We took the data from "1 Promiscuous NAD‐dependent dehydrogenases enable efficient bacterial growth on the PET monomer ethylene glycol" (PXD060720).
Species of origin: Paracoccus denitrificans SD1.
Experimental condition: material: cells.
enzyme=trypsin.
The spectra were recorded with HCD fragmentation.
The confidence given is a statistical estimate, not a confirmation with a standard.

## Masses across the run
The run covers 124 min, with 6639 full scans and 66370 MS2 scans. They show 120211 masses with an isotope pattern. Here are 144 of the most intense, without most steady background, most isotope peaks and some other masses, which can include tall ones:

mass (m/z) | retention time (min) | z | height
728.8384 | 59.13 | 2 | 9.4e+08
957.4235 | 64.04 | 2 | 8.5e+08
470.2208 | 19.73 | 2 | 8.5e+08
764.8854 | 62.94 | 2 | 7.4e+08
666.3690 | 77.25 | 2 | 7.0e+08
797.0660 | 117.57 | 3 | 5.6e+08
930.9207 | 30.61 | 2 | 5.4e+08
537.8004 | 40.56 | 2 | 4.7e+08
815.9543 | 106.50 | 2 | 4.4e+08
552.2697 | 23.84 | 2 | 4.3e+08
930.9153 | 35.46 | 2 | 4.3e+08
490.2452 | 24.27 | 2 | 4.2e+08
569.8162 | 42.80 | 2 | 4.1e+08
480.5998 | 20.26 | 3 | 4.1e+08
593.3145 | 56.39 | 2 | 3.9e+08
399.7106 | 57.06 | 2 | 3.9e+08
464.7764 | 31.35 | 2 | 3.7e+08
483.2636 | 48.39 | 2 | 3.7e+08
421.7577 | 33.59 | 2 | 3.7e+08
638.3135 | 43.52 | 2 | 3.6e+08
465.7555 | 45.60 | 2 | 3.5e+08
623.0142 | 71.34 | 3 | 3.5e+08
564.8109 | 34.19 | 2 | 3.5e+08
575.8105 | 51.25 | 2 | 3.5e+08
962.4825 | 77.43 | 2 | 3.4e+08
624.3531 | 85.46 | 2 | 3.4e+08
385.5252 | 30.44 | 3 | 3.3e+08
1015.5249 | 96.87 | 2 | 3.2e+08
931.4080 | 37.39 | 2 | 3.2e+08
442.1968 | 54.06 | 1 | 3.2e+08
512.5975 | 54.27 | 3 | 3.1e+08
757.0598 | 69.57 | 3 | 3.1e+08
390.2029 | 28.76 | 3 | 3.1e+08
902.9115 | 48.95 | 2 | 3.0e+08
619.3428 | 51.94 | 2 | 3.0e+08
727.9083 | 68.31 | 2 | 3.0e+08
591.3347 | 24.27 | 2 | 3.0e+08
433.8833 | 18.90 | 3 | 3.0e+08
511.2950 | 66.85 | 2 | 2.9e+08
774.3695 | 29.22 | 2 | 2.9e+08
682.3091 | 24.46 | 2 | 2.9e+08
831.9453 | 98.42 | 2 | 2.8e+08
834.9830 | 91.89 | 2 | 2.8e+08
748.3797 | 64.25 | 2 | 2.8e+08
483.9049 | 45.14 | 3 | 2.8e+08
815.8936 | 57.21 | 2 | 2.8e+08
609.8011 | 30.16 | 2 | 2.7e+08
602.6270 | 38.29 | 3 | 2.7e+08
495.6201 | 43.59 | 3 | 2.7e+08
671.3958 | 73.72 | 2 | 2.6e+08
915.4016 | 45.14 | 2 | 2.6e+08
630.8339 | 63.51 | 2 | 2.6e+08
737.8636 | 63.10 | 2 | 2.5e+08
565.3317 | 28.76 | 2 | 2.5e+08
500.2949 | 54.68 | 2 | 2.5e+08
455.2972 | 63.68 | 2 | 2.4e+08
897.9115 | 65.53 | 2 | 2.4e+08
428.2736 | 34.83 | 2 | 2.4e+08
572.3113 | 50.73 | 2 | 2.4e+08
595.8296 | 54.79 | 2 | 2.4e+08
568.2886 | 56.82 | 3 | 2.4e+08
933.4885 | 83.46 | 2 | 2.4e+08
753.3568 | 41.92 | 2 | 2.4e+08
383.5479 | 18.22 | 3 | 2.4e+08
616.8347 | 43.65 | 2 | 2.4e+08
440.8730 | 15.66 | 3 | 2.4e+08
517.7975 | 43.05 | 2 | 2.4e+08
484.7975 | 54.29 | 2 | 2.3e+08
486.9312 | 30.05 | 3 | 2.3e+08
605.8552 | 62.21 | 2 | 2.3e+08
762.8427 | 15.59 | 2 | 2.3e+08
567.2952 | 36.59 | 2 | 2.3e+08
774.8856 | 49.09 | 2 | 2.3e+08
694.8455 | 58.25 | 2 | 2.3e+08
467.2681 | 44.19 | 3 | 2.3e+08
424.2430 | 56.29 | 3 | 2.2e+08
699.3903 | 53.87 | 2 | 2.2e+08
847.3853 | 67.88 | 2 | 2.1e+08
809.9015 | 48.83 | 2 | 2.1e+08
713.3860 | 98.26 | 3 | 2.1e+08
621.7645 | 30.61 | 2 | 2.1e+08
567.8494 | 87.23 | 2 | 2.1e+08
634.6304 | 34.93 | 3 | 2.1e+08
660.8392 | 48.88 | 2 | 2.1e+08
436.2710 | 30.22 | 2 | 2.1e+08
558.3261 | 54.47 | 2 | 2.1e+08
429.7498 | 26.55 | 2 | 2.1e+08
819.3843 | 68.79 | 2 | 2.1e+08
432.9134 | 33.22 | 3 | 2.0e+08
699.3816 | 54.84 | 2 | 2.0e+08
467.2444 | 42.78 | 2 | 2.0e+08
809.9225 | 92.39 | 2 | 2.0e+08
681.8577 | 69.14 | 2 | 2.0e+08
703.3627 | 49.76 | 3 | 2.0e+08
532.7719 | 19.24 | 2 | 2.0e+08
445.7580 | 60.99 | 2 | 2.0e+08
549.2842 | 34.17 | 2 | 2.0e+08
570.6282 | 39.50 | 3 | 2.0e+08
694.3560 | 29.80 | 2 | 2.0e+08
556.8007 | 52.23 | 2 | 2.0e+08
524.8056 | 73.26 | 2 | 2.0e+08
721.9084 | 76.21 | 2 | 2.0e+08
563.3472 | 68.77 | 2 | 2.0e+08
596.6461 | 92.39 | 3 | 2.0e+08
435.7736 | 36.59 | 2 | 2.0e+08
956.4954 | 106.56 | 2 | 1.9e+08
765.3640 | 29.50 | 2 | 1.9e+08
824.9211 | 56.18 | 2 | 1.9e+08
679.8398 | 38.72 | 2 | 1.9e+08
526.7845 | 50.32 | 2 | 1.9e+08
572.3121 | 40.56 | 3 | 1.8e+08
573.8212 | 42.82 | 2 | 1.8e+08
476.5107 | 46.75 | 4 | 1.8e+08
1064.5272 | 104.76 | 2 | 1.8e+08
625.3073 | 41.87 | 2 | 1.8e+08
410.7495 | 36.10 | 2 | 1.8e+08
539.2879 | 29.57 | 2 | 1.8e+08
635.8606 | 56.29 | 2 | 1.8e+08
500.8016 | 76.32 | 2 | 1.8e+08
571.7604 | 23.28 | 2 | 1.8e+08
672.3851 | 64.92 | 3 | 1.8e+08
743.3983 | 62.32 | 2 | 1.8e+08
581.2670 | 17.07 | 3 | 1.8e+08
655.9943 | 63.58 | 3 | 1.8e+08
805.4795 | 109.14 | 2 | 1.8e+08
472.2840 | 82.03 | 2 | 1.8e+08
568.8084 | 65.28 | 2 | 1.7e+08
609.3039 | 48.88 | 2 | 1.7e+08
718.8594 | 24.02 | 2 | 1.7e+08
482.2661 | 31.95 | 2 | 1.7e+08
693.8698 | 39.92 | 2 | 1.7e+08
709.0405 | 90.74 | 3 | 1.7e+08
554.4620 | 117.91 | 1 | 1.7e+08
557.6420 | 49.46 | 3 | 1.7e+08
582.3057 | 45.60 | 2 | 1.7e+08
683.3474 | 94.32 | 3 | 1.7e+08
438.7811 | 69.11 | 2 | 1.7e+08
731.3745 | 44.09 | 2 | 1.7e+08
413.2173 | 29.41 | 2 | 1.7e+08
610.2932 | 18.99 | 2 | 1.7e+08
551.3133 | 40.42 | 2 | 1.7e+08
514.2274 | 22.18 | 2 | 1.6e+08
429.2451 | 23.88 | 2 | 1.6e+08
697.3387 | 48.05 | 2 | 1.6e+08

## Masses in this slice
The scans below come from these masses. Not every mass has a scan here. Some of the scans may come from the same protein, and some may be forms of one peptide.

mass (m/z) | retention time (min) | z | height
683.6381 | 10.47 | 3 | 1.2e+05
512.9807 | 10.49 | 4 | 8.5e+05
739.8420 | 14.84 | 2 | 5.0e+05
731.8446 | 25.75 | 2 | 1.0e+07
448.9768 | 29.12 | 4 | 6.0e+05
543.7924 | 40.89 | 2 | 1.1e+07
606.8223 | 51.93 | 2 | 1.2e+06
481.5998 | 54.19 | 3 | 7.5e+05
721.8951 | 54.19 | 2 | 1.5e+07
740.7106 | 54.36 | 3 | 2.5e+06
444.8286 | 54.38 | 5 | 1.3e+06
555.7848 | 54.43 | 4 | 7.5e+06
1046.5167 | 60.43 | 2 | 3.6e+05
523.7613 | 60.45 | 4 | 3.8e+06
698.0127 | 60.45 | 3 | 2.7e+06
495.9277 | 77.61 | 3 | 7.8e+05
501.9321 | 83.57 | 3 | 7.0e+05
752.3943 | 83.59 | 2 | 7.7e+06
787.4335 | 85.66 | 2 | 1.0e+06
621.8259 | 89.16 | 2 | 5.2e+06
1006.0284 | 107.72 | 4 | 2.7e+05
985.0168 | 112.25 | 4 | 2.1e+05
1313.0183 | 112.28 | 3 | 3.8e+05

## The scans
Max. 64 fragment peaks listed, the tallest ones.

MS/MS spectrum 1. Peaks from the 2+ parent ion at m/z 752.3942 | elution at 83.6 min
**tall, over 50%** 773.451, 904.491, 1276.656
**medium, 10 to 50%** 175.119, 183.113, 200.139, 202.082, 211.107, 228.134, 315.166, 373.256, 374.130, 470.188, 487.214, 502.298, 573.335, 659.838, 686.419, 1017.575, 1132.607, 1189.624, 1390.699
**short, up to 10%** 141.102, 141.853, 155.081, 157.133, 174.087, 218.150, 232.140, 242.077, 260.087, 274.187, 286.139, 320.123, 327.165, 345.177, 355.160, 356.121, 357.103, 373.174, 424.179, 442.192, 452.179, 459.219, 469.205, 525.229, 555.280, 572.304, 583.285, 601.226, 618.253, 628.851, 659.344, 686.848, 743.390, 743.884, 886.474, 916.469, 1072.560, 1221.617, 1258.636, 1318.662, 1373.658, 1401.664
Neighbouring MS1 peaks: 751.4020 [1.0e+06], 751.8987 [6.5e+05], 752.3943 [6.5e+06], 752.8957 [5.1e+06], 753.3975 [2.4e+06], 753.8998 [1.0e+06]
Match: INSGDLMSIAEVVR, 99%
From: Transcriptional regulator, CarD family (Pden_1825, A1B328)
Ion assignments:
y7: 773.451
y8: 904.491
y12: 1276.656
b2: 228.134
y9: 1017.575
y11: 1189.624
y5: 573.335
y6: 686.419
y10: 1132.607
b5-NH3: 470.188
b5: 487.214
y1: 175.119
b2-NH3: 211.107
internal NSGD: 374.130
y13: 1390.699
y4: 502.298
internal NS: 202.082
a2: 200.139
y3: 373.256
b3: 315.166
internal SGD: 260.087
y2: 274.187
b5-H2O: 469.205
b4-NH3: 355.160
internal SGDL: 373.174
a5: 459.219
precursor-NH3^2+: 743.884
y13-H2O^2+: 686.848
precursor-H2O^2+: 743.390
y12-H2O: 1258.636
internal NS-CO: 174.087
internal SGD-H2O: 242.077
y8-H2O: 886.474
internal GDL: 286.139

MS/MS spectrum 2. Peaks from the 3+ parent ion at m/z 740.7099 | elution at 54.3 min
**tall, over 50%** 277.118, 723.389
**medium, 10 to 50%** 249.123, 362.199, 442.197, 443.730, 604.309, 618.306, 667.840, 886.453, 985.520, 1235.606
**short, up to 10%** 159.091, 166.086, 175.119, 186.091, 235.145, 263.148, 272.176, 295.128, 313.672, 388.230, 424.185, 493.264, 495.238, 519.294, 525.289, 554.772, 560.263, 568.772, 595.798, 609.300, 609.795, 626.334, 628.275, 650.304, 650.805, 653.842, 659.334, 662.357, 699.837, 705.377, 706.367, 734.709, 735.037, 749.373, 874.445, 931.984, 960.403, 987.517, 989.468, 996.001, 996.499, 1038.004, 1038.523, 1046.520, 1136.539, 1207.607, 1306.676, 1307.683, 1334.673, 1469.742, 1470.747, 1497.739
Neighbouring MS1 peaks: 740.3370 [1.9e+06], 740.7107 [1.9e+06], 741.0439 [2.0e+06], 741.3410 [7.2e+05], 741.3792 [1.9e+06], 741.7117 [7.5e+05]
Match: KTEFRPDDFVVYPTHGVGR, 99%
From: Transcriptional regulator, CarD family (Pden_1825, A1B328)
Ion assignments:
internal EF: 277.118
y7: 723.389
internal EF-CO: 249.123
b10^2+: 618.306
y8: 886.453
y7^2+: 362.199
b11^2+: 667.840
y9: 985.520
y8^2+: 443.730
b10: 1235.606
b11: 1334.673
b9^2+: 568.772
y18^2+: 1046.520
y6: 626.334
y5: 525.289
b12: 1497.739
y5^2+: 263.148
y4: 388.230
b8^2+: 495.238
b9: 1136.539
b8: 989.468
b12^2+: 749.373
precursor-NH3^3+: 735.037
a10: 1207.607
b10-NH3^2+: 609.795
y7-H2O: 705.377
a11 isotope: 1307.683
y6^2+: 313.672
y9^2+: 493.264
a11: 1306.676
b7: 874.445
b9-NH3^2+: 560.263
y7-NH3: 706.367
y1: 175.119
a12 isotope: 1470.747
precursor-H2O^3+: 734.709
a12: 1469.742
b5: 662.357
y18-NH3^2+: 1038.004

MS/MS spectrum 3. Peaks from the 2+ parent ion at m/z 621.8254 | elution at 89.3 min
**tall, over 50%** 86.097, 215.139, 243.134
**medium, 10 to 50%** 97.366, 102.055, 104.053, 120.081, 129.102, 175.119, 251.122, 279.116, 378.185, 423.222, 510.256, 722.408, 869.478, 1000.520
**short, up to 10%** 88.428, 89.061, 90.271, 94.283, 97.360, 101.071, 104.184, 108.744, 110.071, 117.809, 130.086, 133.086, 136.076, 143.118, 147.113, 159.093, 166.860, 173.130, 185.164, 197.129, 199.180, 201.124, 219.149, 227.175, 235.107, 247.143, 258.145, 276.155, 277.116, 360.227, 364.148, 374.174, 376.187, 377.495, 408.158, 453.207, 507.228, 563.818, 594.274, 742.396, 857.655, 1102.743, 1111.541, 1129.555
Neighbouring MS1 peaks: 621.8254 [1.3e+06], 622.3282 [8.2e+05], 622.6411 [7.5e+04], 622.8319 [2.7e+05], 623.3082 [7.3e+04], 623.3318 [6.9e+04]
Match: LEMFVISFEK, 99%
From: Transcriptional regulator, CarD family (Pden_1825, A1B328)
Ion assignments:
immonium L/I: 86.097
b2: 243.134
a2: 215.139
y8: 1000.520
y7: 869.478
y4: 510.256
y6: 722.408
immonium F: 120.081
internal MF-CO: 251.122
internal MF: 279.116
immonium M: 104.053
y3: 423.222
internal MFV: 378.185
immonium E: 102.055
y1-H2O: 129.102
y9: 1129.555
b3: 374.174
y1: 147.113
y2: 276.155
internal EMFV: 507.228
internal FV-CO: 219.149
y2-H2O: 258.145
internal SFE: 364.148
y1-NH3: 130.086
y9-H2O: 1111.541
internal FV: 247.143
internal FVI: 360.227
internal EMF: 408.158
internal FE: 277.116
internal SF: 235.107
internal IS-CO: 173.130
internal IS: 201.124

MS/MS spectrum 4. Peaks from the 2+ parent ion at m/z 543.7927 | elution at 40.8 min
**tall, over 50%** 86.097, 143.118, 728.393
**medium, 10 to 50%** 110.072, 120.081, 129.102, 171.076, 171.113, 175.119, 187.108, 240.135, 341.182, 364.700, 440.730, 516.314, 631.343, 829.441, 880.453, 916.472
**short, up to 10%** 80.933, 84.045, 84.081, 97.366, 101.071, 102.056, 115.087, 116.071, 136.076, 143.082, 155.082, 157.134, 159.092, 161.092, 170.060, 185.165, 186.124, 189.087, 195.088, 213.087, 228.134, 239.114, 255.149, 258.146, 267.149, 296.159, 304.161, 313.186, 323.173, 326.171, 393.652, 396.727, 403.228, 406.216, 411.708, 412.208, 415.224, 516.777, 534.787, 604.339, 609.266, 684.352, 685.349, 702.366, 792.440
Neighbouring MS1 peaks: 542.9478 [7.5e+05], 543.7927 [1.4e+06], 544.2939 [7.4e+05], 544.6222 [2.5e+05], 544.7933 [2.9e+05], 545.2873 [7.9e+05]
Match: GLSTPDLVER, 99%
From: Transcriptional regulator, CarD family (Pden_1825, A1B328)
Ion assignments:
y6: 728.393
a2: 143.118
immonium L/I: 86.097
y6^2+: 364.700
y8: 916.472
b2: 171.113
y4: 516.314
y1: 175.119
b3-H2O: 240.135
b4-H2O: 341.182
internal ST-H2O: 171.076
y7: 829.441
y5: 631.343
b3: 258.146
y3: 403.228
internal ST-CO: 161.092
internal ST: 189.087
y2: 304.161
internal PD: 213.087
y7^2+: 415.224
immonium E: 102.056
internal PDL: 326.171
immonium E-H2O: 84.045
y7-H2O^2+: 406.216
b7: 684.352
precursor-H2O^2+: 534.787

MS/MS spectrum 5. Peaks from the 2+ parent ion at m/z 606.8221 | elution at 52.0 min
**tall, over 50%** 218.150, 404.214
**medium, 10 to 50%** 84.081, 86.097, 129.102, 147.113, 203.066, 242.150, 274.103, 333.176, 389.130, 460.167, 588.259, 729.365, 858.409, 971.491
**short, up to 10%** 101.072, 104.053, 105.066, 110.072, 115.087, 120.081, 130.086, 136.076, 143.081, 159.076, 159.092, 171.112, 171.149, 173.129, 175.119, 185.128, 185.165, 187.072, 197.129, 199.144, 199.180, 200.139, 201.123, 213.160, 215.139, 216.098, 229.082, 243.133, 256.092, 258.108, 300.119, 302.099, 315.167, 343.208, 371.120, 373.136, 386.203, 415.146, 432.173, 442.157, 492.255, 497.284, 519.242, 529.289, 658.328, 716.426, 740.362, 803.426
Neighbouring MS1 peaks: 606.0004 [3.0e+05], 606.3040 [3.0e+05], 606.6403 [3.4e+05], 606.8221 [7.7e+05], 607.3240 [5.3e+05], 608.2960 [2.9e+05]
Match: AAVIEAEWPAR, 99%
From: Dihydrofolate synthase/folylpolyglutamate synthase (Pden_1988, A1B3I6)
Ion assignments:
immonium L/I: 86.097
y7: 858.409
b3: 242.150
y8: 971.491
y6: 729.365
y4: 529.289
y3: 343.208
b2: 143.081
y1: 175.119
y5: 658.328
a2: 115.087
immonium W: 159.092

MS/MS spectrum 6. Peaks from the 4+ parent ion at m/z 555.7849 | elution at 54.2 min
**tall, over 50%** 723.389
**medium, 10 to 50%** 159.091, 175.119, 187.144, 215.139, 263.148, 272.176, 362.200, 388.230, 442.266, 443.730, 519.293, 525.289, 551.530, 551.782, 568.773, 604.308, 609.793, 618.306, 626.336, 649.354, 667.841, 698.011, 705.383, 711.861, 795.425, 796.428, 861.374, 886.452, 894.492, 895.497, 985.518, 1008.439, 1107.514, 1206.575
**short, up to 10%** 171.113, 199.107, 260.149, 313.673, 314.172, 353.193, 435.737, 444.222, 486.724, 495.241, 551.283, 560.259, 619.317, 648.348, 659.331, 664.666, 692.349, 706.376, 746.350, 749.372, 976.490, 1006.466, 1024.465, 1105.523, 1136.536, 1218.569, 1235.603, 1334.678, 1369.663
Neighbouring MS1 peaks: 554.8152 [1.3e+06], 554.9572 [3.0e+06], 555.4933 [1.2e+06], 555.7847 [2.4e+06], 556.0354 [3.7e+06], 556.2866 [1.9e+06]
Same neutral mass as scan 2, in a different charge state and at about the same time. Shared peaks include that scan's y5^2+, y6, y6^2+, y7, y7^2+, y8, y8^2+ and y9.
Match: KTEFRPDDFVVYPTHGVGR, 99%
From: Transcriptional regulator, CarD family (Pden_1825, A1B328)
Ion assignments:
y7: 723.389
y4: 388.230
y5: 525.289
y5^2+: 263.148
b10^2+: 618.306
y7^2+: 362.200
y8: 886.452
b11^2+: 667.841
y6: 626.336
precursor-NH3^4+: 551.530
y8^2+: 443.730
y18^3+: 698.011
precursor-NH3^4+ isotope: 551.782
y9: 985.518
b10-NH3^2+: 609.793
y1: 175.119
b9^2+: 568.773
y7-H2O: 705.383
b10: 1235.603
precursor-H2O^4+: 551.283
b12^2+: 749.372
b11-NH3^2+: 659.331
b11: 1334.678
internal PT-CO: 171.113
b9-NH3^2+: 560.259
b8-NH3^2+: 486.724
y6^2+: 313.673
internal PT: 199.107
b10-NH3: 1218.569
y7-H2O^2+: 353.193
b9: 1136.536
b8^2+: 495.241

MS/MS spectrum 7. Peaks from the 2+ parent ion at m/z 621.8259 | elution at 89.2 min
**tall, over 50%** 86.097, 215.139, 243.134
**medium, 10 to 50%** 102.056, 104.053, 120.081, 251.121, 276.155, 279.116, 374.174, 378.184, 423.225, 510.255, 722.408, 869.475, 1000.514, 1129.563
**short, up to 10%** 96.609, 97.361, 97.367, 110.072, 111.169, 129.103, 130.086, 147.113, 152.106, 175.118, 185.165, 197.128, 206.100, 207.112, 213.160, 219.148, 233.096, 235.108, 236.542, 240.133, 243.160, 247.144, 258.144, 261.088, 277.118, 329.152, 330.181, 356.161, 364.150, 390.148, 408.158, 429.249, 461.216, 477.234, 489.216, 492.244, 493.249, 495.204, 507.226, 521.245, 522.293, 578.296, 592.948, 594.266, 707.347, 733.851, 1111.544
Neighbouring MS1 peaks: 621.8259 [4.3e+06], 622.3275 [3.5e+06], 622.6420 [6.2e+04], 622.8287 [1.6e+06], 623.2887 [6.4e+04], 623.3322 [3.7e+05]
Same precursor as scan 3 and at about the same time. The peaks in common include scan 3's y1, y2, y3, y4, y6, y7, y8 and y9.
Match: LEMFVISFEK, 99%
From: Transcriptional regulator, CarD family (Pden_1825, A1B328)
Ion assignments:
b2: 243.134
a2: 215.139
immonium L/I: 86.097
y8: 1000.514
y4: 510.255
y7: 869.475
y6: 722.408
internal MF-CO: 251.121
immonium M: 104.053
internal MF: 279.116
immonium F: 120.081
y9: 1129.563
internal MFV: 378.184
y3: 423.225
b3: 374.174
immonium E: 102.056
y2: 276.155
y1: 147.113
y2-H2O: 258.144
internal EMF: 408.158
internal FV: 247.144
internal ISFE: 477.234
y1-H2O: 129.103
internal EMFV: 507.226
y1-NH3: 130.086
internal FV-CO: 219.148
internal EM: 261.088
a4: 493.249
internal VI-CO: 185.165
y9-H2O: 1111.544
internal SF-CO: 207.112
internal SF: 235.108
internal EM-CO: 233.096
internal SFE: 364.150
internal EMF-H2O: 390.148
b4: 521.245
y4-H2O: 492.244
internal FE: 277.118
internal VI: 213.160
b3-H2O: 356.161

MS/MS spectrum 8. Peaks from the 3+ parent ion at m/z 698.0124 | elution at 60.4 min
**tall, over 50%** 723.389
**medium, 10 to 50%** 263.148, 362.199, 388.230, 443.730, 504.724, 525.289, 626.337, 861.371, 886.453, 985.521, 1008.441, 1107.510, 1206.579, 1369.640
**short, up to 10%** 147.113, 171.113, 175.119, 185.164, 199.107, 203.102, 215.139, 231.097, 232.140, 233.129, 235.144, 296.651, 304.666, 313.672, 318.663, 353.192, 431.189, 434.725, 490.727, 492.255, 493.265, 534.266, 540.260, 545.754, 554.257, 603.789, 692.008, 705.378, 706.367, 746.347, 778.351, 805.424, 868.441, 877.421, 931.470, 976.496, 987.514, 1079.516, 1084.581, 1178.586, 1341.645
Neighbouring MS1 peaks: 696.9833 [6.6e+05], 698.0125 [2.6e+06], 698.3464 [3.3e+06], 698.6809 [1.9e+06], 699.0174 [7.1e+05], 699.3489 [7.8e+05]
Against scan 2, the neutral mass is about 128.09 Da lighter. Recurring here: scan 2's y6, y6^2+, y7, y7^2+, y8, y8^2+, y9 and y9^2+. Moved by the same mass, divided by the ion's charge: that scan's b5 to 534.266 (b4 here), b7 to 746.347 (b6 here), b8 to 861.371 (b7 here), b8^2+ to 431.189 (b7^2+ here), b9 to 1008.441 (b8 here).
Match: TEFRPDDFVVYPTHGVGR, 99%
From: Transcriptional regulator, CarD family (Pden_1825, A1B328)
Ion assignments:
y7: 723.389
b8: 1008.441
b9: 1107.510
y8: 886.453
b10: 1206.579
y7^2+: 362.199
b7: 861.371
y8^2+: 443.730
y9: 985.521
y6: 626.337
y4: 388.230
y5^2+: 263.148
y5: 525.289
b11: 1369.640
b8^2+: 504.724
a10: 1178.586
b9^2+: 554.257
a9: 1079.516
y7-H2O: 705.378
y7-NH3: 706.367
y1: 175.119
b6: 746.347
a11: 1341.645
y6^2+: 313.672
b7^2+: 431.189
b2: 231.097
a2: 203.102
y6-H2O^2+: 304.666
b10^2+: 603.789
y8-H2O: 868.441
internal PT: 199.107
y9^2+: 493.265
y7-H2O^2+: 353.192
internal PT-CO: 171.113
y8-H2O^2+: 434.725
b4: 534.266
y2: 232.140
precursor-H2O^3+: 692.008
y16^2+: 931.470
internal PTHGV: 492.255
y10: 1084.581

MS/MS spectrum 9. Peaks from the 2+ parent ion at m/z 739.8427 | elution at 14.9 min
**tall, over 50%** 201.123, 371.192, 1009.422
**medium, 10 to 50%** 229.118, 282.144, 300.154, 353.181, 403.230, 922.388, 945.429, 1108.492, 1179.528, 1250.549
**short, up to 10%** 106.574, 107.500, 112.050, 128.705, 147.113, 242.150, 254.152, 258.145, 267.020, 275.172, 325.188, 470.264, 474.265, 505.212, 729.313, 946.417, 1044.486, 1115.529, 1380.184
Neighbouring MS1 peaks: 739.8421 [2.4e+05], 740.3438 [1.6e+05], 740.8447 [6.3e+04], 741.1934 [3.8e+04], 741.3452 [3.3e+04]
Match: EVAAVSGM[+15.9949]DEAGAQK, 99%
From: Transcriptional regulator, CarD family (Pden_1825, A1B328)
Ion assignments:
y10: 1009.422
b4: 371.192
a2: 201.123
b3-H2O: 282.144
b3: 300.154
b4-H2O: 353.181
y10-CH4SO: 945.429
y11: 1108.492
b2: 229.118
y9: 922.388
y13: 1250.549
y4: 403.230
y12: 1179.528
internal VAA: 242.150
b5: 470.264
y12-CH4SO: 1115.529
y10^2+: 505.212
y2-NH3: 258.145
y5: 474.265
y1: 147.113
y2: 275.172

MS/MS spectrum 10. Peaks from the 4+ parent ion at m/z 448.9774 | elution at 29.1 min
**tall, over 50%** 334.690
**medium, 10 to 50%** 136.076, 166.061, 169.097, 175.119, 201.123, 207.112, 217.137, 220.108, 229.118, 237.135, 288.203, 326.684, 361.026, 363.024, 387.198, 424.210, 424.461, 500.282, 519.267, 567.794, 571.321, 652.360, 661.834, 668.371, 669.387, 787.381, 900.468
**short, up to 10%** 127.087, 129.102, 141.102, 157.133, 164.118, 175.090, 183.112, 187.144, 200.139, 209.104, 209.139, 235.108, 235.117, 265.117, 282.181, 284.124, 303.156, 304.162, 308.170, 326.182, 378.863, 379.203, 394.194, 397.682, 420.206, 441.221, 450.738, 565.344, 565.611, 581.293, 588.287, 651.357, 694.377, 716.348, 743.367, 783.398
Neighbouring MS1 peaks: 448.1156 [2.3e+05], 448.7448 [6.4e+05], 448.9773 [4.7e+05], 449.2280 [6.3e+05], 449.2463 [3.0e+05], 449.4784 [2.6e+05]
Match: VHAYTSPHLAQFHER, 99%
From: Dihydrofolate synthase/folylpolyglutamate synthase (Pden_1988, A1B3I6)
Ion assignments:
immonium Y: 136.076
y14^4+: 424.210
y14^4+ isotope: 424.461
b2: 237.135
y1: 175.119
y9^2+: 567.794
y6: 787.381
y8^2+: 519.267
y7: 900.468
y11^2+: 661.834
y3: 441.221
a2: 209.139
y4: 588.287
y2: 304.162
y9^3+: 378.863
y5: 716.348
y7^2+: 450.738
b3: 308.170
y6^2+: 394.194
y12^2+: 743.367

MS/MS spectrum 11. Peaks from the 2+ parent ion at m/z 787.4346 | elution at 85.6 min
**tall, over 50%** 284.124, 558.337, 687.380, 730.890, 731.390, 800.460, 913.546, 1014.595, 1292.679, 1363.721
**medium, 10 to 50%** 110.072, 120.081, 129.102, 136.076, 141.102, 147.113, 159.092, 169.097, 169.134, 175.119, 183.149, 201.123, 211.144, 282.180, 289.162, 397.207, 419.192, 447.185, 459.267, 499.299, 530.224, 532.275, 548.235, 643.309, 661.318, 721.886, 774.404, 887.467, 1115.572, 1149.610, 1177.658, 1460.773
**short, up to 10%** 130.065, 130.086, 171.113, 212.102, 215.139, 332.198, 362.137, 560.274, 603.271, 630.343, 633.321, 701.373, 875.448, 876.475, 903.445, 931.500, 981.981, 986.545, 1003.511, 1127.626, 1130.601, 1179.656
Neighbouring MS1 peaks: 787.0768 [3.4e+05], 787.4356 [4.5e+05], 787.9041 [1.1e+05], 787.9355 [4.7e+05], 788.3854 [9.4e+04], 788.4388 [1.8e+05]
Match: IPADYTLLEVGLGGR, 99%
From: Dihydrofolate synthase/folylpolyglutamate synthase (Pden_1988, A1B3I6)
Ion assignments:
y8: 800.460
internal PAD: 284.124
y7: 687.380
y13: 1363.721
y9: 913.546
y10: 1014.595
y14^2+ isotope: 731.390
y12: 1292.679
y14^2+: 730.890
y6: 558.337
y5: 459.267
y11: 1177.658
b2: 211.144
a2: 183.149
internal PADY: 447.185
b4: 397.207
immonium Y: 136.076
internal PA: 169.097
b6: 661.318
y14: 1460.773
b6-H2O: 643.309
internal PA-CO: 141.102
internal PADYT: 548.235
y3: 289.162
y1: 175.119
a5: 532.275
b7: 774.404
b3: 282.180
y14-H2O^2+: 721.886
b5: 560.274
a6: 633.321
internal GL: 171.113
internal TL: 215.139

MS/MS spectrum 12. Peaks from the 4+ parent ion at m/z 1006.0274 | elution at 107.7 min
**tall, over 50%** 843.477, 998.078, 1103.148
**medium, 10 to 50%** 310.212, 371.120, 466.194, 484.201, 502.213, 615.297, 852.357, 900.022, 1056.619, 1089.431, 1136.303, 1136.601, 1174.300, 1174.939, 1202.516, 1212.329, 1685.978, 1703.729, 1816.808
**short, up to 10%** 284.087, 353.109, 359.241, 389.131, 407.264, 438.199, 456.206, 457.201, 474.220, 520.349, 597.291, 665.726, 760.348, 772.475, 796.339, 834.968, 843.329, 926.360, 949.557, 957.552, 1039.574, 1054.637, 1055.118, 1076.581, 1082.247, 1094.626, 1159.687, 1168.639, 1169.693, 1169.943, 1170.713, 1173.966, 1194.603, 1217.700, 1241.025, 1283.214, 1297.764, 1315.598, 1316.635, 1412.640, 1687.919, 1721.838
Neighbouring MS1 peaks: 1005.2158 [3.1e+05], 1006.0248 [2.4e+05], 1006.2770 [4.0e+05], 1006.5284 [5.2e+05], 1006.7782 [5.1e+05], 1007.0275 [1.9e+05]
Match: EGDSLIYQDEHGLMDLPLPVLPGPHQIVNAGTAIAALR, 90%
From: Dihydrofolate synthase/folylpolyglutamate synthase (Pden_1988, A1B3I6)
Ion assignments:
y20^2+: 998.078
y17^2+: 843.477
y22^2+: 1103.148
y33^3+ isotope: 1174.300
b5: 502.213
y18^2+: 900.022
b5-H2O: 484.201
b4-H2O: 371.120
y11: 1056.619
b6: 615.297
b16: 1816.808
b15^2+: 852.357
b15: 1703.729
internal LPV: 310.212
internal PLPV: 407.264
y20^3+: 665.726
b6-H2O: 597.291
y10: 957.552
y33^3+: 1173.966
y19^2+: 949.557
internal PLPVL: 520.349
a5: 474.220
y21^2+: 1054.637
y8: 772.475
y12: 1169.693
y23^2+: 1159.687
b3-H2O: 284.087
y17-NH3^2+: 834.968
y22-NH3^2+: 1094.626
b4: 389.131
b7-H2O: 760.348
y13: 1297.764
y3: 359.241

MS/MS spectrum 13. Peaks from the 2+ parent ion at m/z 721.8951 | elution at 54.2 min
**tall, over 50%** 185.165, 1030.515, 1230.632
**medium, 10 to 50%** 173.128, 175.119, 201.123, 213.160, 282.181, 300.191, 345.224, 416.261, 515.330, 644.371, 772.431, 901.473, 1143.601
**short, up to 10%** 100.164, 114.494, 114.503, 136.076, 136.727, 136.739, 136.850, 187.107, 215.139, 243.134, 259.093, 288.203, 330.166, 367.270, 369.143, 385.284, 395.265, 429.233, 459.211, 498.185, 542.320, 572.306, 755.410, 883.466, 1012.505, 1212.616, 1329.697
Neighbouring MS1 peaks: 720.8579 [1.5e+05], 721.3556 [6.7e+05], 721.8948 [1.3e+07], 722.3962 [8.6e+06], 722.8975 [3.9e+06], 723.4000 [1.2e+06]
Match: IVSIEEQEVAGLR, 99%
From: Transcriptional regulator, CarD family (Pden_1825, A1B328)
Ion assignments:
y11: 1230.632
a2: 185.165
y9: 1030.515
b2: 213.160
y8: 901.473
b3-H2O: 282.181
internal SI-CO: 173.128
b3: 300.191
y7: 772.431
y10: 1143.601
y4: 416.261
y5: 515.330
y6: 644.371
internal SI: 201.123
y3: 345.224
y1: 175.119
internal SIE: 330.166
b4-H2O: 395.265
y12: 1329.697
y9-H2O: 1012.505
internal IE: 243.134
y11-H2O: 1212.616
y7-NH3: 755.410
internal VSIE: 429.233
internal VS: 187.107
internal SIEE: 459.211
y8-H2O: 883.466
internal IE-CO: 215.139
internal EE: 259.093
y10^2+: 572.306
y2: 288.203
b5: 542.320

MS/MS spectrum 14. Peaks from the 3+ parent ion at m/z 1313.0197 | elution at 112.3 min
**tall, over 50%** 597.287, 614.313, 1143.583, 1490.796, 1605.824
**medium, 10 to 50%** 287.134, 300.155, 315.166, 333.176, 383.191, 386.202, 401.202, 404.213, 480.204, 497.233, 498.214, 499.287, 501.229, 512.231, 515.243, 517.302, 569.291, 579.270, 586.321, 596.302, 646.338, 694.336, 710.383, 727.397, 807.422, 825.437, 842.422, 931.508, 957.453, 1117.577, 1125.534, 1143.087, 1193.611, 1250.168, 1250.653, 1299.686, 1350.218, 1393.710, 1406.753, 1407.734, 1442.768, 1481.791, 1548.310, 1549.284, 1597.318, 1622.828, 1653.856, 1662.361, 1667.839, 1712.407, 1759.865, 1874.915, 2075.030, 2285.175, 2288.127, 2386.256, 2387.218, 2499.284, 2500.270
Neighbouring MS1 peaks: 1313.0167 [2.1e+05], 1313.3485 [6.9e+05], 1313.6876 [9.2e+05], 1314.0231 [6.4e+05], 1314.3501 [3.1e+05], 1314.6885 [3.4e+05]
Match: LDATNVIDDPALTVITPISIDHTQYLGETLAEIAGEK, 99%
From: Dihydrofolate synthase/folylpolyglutamate synthase (Pden_1988, A1B3I6)
Ion assignments:
y28^2+: 1490.796
b6: 614.313
y30^2+: 1605.824
b6-NH3: 597.287
y21^2+ isotope: 1143.583
y31^2+: 1662.361
y21: 2285.175
y25^2+: 1350.218
y22^2+: 1193.611
y21^2+: 1143.087
b5: 515.243
y24^2+: 1299.686
b9: 957.453
y11: 1117.577
y29^2+: 1548.310
y4: 404.213
b7: 727.397
b6-H2O: 596.302
y23 isotope: 2500.270
y23^2+: 1250.168
y16: 1759.865
y5: 517.302
a6: 586.321
b5-NH3: 498.214
y4-H2O: 386.202
b5-H2O: 497.233
y13: 1393.710
y15: 1622.828
y31-NH3^2+: 1653.856
y6: 646.338
y3: 333.176
b4-H2O: 383.191
y26^2+: 1406.753
y3-H2O: 315.166
b4: 401.202
y28-H2O^2+: 1481.791
y9: 931.508
y17: 1874.915
y30-NH3^2+: 1597.318
b3: 300.155
internal ATN: 287.134
b8: 842.422
b11: 1125.534
y23: 2499.284
y19: 2075.030
y5-H2O: 499.287

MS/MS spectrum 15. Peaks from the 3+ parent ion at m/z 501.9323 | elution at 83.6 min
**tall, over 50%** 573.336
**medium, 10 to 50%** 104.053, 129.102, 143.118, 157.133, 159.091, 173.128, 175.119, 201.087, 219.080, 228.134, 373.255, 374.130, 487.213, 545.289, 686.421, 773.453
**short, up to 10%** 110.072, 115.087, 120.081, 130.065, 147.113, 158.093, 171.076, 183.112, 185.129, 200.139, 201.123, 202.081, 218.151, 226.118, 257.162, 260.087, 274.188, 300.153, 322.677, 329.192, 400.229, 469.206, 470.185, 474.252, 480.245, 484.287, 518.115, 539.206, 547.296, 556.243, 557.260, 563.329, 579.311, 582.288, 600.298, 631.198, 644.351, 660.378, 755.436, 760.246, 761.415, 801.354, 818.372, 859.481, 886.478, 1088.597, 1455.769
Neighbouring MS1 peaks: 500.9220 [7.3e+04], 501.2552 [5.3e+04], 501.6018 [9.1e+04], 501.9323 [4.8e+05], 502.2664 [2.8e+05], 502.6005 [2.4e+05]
The same neutral mass as scan 1, in a different charge state and at about the same time. Shared peaks include that scan's b2, b5, y1, y2, y3, y5, y6 and y7.
Match: INSGDLMSIAEVVR, 99%
From: Transcriptional regulator, CarD family (Pden_1825, A1B328)
Ion assignments:
y5: 573.336
y7: 773.453
y1: 175.119
immonium M: 104.053
internal IA-CO: 157.133
internal SI-CO: 173.128
y6: 686.421
y3: 373.255
b5: 487.213
internal AE: 201.087
internal MS: 219.080
b2: 228.134
internal NSGD: 374.130
internal IA: 185.129
internal SI: 201.123
b6: 600.298
internal SGD: 260.087
b5-NH3: 470.185
b8-NH3: 801.354
y2: 274.188
b8: 818.372
b6-H2O: 582.288
y4-H2O: 484.287
y1-NH3: 158.093
y2-NH3: 257.162
y7-H2O: 755.436
internal AEV: 300.153
y8-H2O: 886.478
b5-H2O: 469.206
a2: 200.139
internal NS: 202.081
internal SI-H2O: 183.112

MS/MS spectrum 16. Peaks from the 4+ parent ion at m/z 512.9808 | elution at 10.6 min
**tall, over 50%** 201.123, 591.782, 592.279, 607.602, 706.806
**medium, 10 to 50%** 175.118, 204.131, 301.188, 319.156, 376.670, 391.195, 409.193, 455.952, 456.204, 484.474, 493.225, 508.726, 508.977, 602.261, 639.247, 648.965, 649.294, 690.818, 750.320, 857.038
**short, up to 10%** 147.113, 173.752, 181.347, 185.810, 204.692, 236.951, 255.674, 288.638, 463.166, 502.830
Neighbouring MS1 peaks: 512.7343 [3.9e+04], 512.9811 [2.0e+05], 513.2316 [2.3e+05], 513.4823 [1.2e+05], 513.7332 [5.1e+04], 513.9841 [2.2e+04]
Match: DLHRN[+0.9840]DDQREQSYSER, 90%
From: Transcriptional regulator, CarD family (Pden_1825, A1B328)
Ion assignments:
a2: 201.123
y14^3+: 607.602
y11^2+: 706.806
y9^2+ isotope: 592.279
y9^2+: 591.782
b5^2+: 319.156
y3: 391.195
y14^4+ isotope: 456.204
y10^2+: 649.294
y14^4+: 455.952
y1: 175.118
precursor-NH3^4+: 508.726
internal HRN[+0.9840]: 409.193
b6^2+: 376.670
precursor-NH3^4+ isotope: 508.977

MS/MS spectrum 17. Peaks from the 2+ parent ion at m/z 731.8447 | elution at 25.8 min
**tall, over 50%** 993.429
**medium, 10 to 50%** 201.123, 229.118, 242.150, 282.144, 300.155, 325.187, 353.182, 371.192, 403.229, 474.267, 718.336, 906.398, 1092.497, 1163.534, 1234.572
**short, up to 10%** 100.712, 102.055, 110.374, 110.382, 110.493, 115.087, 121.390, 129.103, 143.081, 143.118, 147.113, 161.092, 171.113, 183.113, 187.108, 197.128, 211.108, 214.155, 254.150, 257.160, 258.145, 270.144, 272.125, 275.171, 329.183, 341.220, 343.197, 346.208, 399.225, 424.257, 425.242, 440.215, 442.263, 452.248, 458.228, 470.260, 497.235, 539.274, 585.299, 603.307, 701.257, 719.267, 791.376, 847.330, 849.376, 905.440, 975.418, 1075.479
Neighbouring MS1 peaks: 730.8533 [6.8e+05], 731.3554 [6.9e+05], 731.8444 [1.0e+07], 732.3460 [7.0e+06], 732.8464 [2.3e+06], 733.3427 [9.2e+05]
Against scan 9, the neutral mass is about 16.00 Da lighter. Recurring here: scan 9's b2, b3, b4, b5, y1, y2, y4 and y5. Shifted by that mass: scan 9's y9 to 906.398, y10 to 993.429, y11 to 1092.497, y12 to 1163.534, y13 to 1234.572.
Match: EVAAVSGMDEAGAQK, 99%
From: Transcriptional regulator, CarD family (Pden_1825, A1B328)
Ion assignments:
y10: 993.429
y9: 906.398
a2: 201.123
b4: 371.192
y11: 1092.497
b3-H2O: 282.144
b3: 300.155
b4-H2O: 353.182
b2: 229.118
y13: 1234.572
y12: 1163.534
y4: 403.229
y7: 718.336
y5: 474.267
internal VAA: 242.150
y6: 603.307
y8: 849.376
a4: 343.197
y2-NH3: 258.145
b2-H2O: 211.108
b5: 470.260
y2: 275.171
a5: 442.263
b5-H2O: 452.248
internal VS: 187.108
internal AA: 143.081
internal VA-CO: 143.118
y1: 147.113
y3: 346.208
internal VA: 171.113
y10-H2O: 975.418
y3-NH3: 329.183
a1: 102.055
y1-H2O: 129.103
y2-H2O: 257.160
internal VAAV: 341.220
internal AA-CO: 115.087
y6-H2O: 585.299
y11-NH3: 1075.479

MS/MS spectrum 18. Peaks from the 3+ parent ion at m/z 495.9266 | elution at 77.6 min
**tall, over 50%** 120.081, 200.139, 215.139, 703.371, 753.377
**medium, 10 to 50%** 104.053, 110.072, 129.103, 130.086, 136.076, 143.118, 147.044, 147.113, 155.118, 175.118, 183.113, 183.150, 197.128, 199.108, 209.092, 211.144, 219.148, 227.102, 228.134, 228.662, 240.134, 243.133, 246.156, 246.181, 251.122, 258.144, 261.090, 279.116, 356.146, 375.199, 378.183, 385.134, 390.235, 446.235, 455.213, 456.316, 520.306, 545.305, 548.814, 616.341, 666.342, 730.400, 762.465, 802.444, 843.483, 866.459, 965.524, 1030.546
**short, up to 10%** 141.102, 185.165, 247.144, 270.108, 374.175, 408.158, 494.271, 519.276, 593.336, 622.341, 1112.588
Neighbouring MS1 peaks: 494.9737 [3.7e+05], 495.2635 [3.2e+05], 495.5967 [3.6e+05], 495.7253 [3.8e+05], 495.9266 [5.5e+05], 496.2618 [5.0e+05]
Compared with scan 7, the neutral mass is about 243.12 Da heavier. The peaks in common include that scan's b2, b3 and y1. Moved by the same mass: scan 7's y2 to 519.276 (y4 here), y3 to 666.342 (y5 here), y4 to 753.377 (y6 here), y6 to 965.524 (y8 here), y7 to 1112.588 (y9 here).
Match: LEMFVISFEKDK, 99%
From: Transcriptional regulator, CarD family (Pden_1825, A1B328)
Ion assignments:
immonium F: 120.081
a2: 215.139
y6: 753.377
b2: 243.133
y7: 866.459
y1-H2O: 129.103
y1: 147.113
y8: 965.524
y1-NH3: 130.086
internal MFV: 378.183
y5: 666.342
immonium M: 104.053
y3: 390.235
internal EMF: 408.158
y9: 1112.588
y4: 519.276
b3: 374.175

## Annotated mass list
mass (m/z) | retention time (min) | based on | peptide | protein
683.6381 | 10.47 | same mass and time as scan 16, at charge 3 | DLHRN[+0.9840]DDQREQSYSER | Transcriptional regulator, CarD family (A1B328)
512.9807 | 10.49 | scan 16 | DLHRN[+0.9840]DDQREQSYSER | Transcriptional regulator, CarD family (A1B328)
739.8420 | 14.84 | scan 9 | EVAAVSGM[+15.9949]DEAGAQK | Transcriptional regulator, CarD family (A1B328)
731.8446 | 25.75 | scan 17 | EVAAVSGMDEAGAQK | Transcriptional regulator, CarD family (A1B328)
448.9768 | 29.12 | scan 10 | VHAYTSPHLAQFHER | Dihydrofolate synthase/folylpolyglutamate synthase (A1B3I6)
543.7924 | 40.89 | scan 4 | GLSTPDLVER | Transcriptional regulator, CarD family (A1B328)
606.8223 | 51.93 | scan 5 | AAVIEAEWPAR | Dihydrofolate synthase/folylpolyglutamate synthase (A1B3I6)
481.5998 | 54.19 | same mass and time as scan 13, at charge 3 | IVSIEEQEVAGLR | Transcriptional regulator, CarD family (A1B328)
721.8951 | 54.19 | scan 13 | IVSIEEQEVAGLR | Transcriptional regulator, CarD family (A1B328)
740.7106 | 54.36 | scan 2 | KTEFRPDDFVVYPTHGVGR | Transcriptional regulator, CarD family (A1B328)
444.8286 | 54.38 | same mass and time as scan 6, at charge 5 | KTEFRPDDFVVYPTHGVGR | Transcriptional regulator, CarD family (A1B328)
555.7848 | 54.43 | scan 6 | KTEFRPDDFVVYPTHGVGR | Transcriptional regulator, CarD family (A1B328)
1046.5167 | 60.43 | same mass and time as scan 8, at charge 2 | TEFRPDDFVVYPTHGVGR | Transcriptional regulator, CarD family (A1B328)
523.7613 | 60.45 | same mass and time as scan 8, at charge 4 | TEFRPDDFVVYPTHGVGR | Transcriptional regulator, CarD family (A1B328)
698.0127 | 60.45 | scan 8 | TEFRPDDFVVYPTHGVGR | Transcriptional regulator, CarD family (A1B328)
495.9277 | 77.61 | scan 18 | LEMFVISFEKDK | Transcriptional regulator, CarD family (A1B328)
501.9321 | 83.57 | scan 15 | INSGDLMSIAEVVR | Transcriptional regulator, CarD family (A1B328)
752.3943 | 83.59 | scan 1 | INSGDLMSIAEVVR | Transcriptional regulator, CarD family (A1B328)
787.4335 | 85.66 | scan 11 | IPADYTLLEVGLGGR | Dihydrofolate synthase/folylpolyglutamate synthase (A1B3I6)
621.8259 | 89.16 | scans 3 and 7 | LEMFVISFEK | Transcriptional regulator, CarD family (A1B328)
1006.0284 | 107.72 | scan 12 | EGDSLIYQDEHGLMDLPLPVLPGPHQIVNAGTAIAALR | Dihydrofolate synthase/folylpolyglutamate synthase (A1B3I6)
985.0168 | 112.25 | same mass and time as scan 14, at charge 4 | LDATNVIDDPALTVITPISIDHTQYLGETLAEIAGEK | Dihydrofolate synthase/folylpolyglutamate synthase (A1B3I6)
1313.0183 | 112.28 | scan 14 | LDATNVIDDPALTVITPISIDHTQYLGETLAEIAGEK | Dihydrofolate synthase/folylpolyglutamate synthase (A1B3I6)

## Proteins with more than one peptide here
- Scans 1, 2, 3, 4, 6, 7, 8, 9, 13, 15, 16, 17 and 18: 9 peptides of Transcriptional regulator, CarD family (Pden_1825, A1B328). These scans cover residues 6-49, 66-75, 102-131 and 144-158 of its 169 residues.
- Scans 5, 10, 11, 12 and 14: 5 peptides of Dihydrofolate synthase/folylpolyglutamate synthase (Pden_1988, A1B3I6). These scans cover residues 70-84, 130-181, 227-264 and 275-285 of its 422 residues.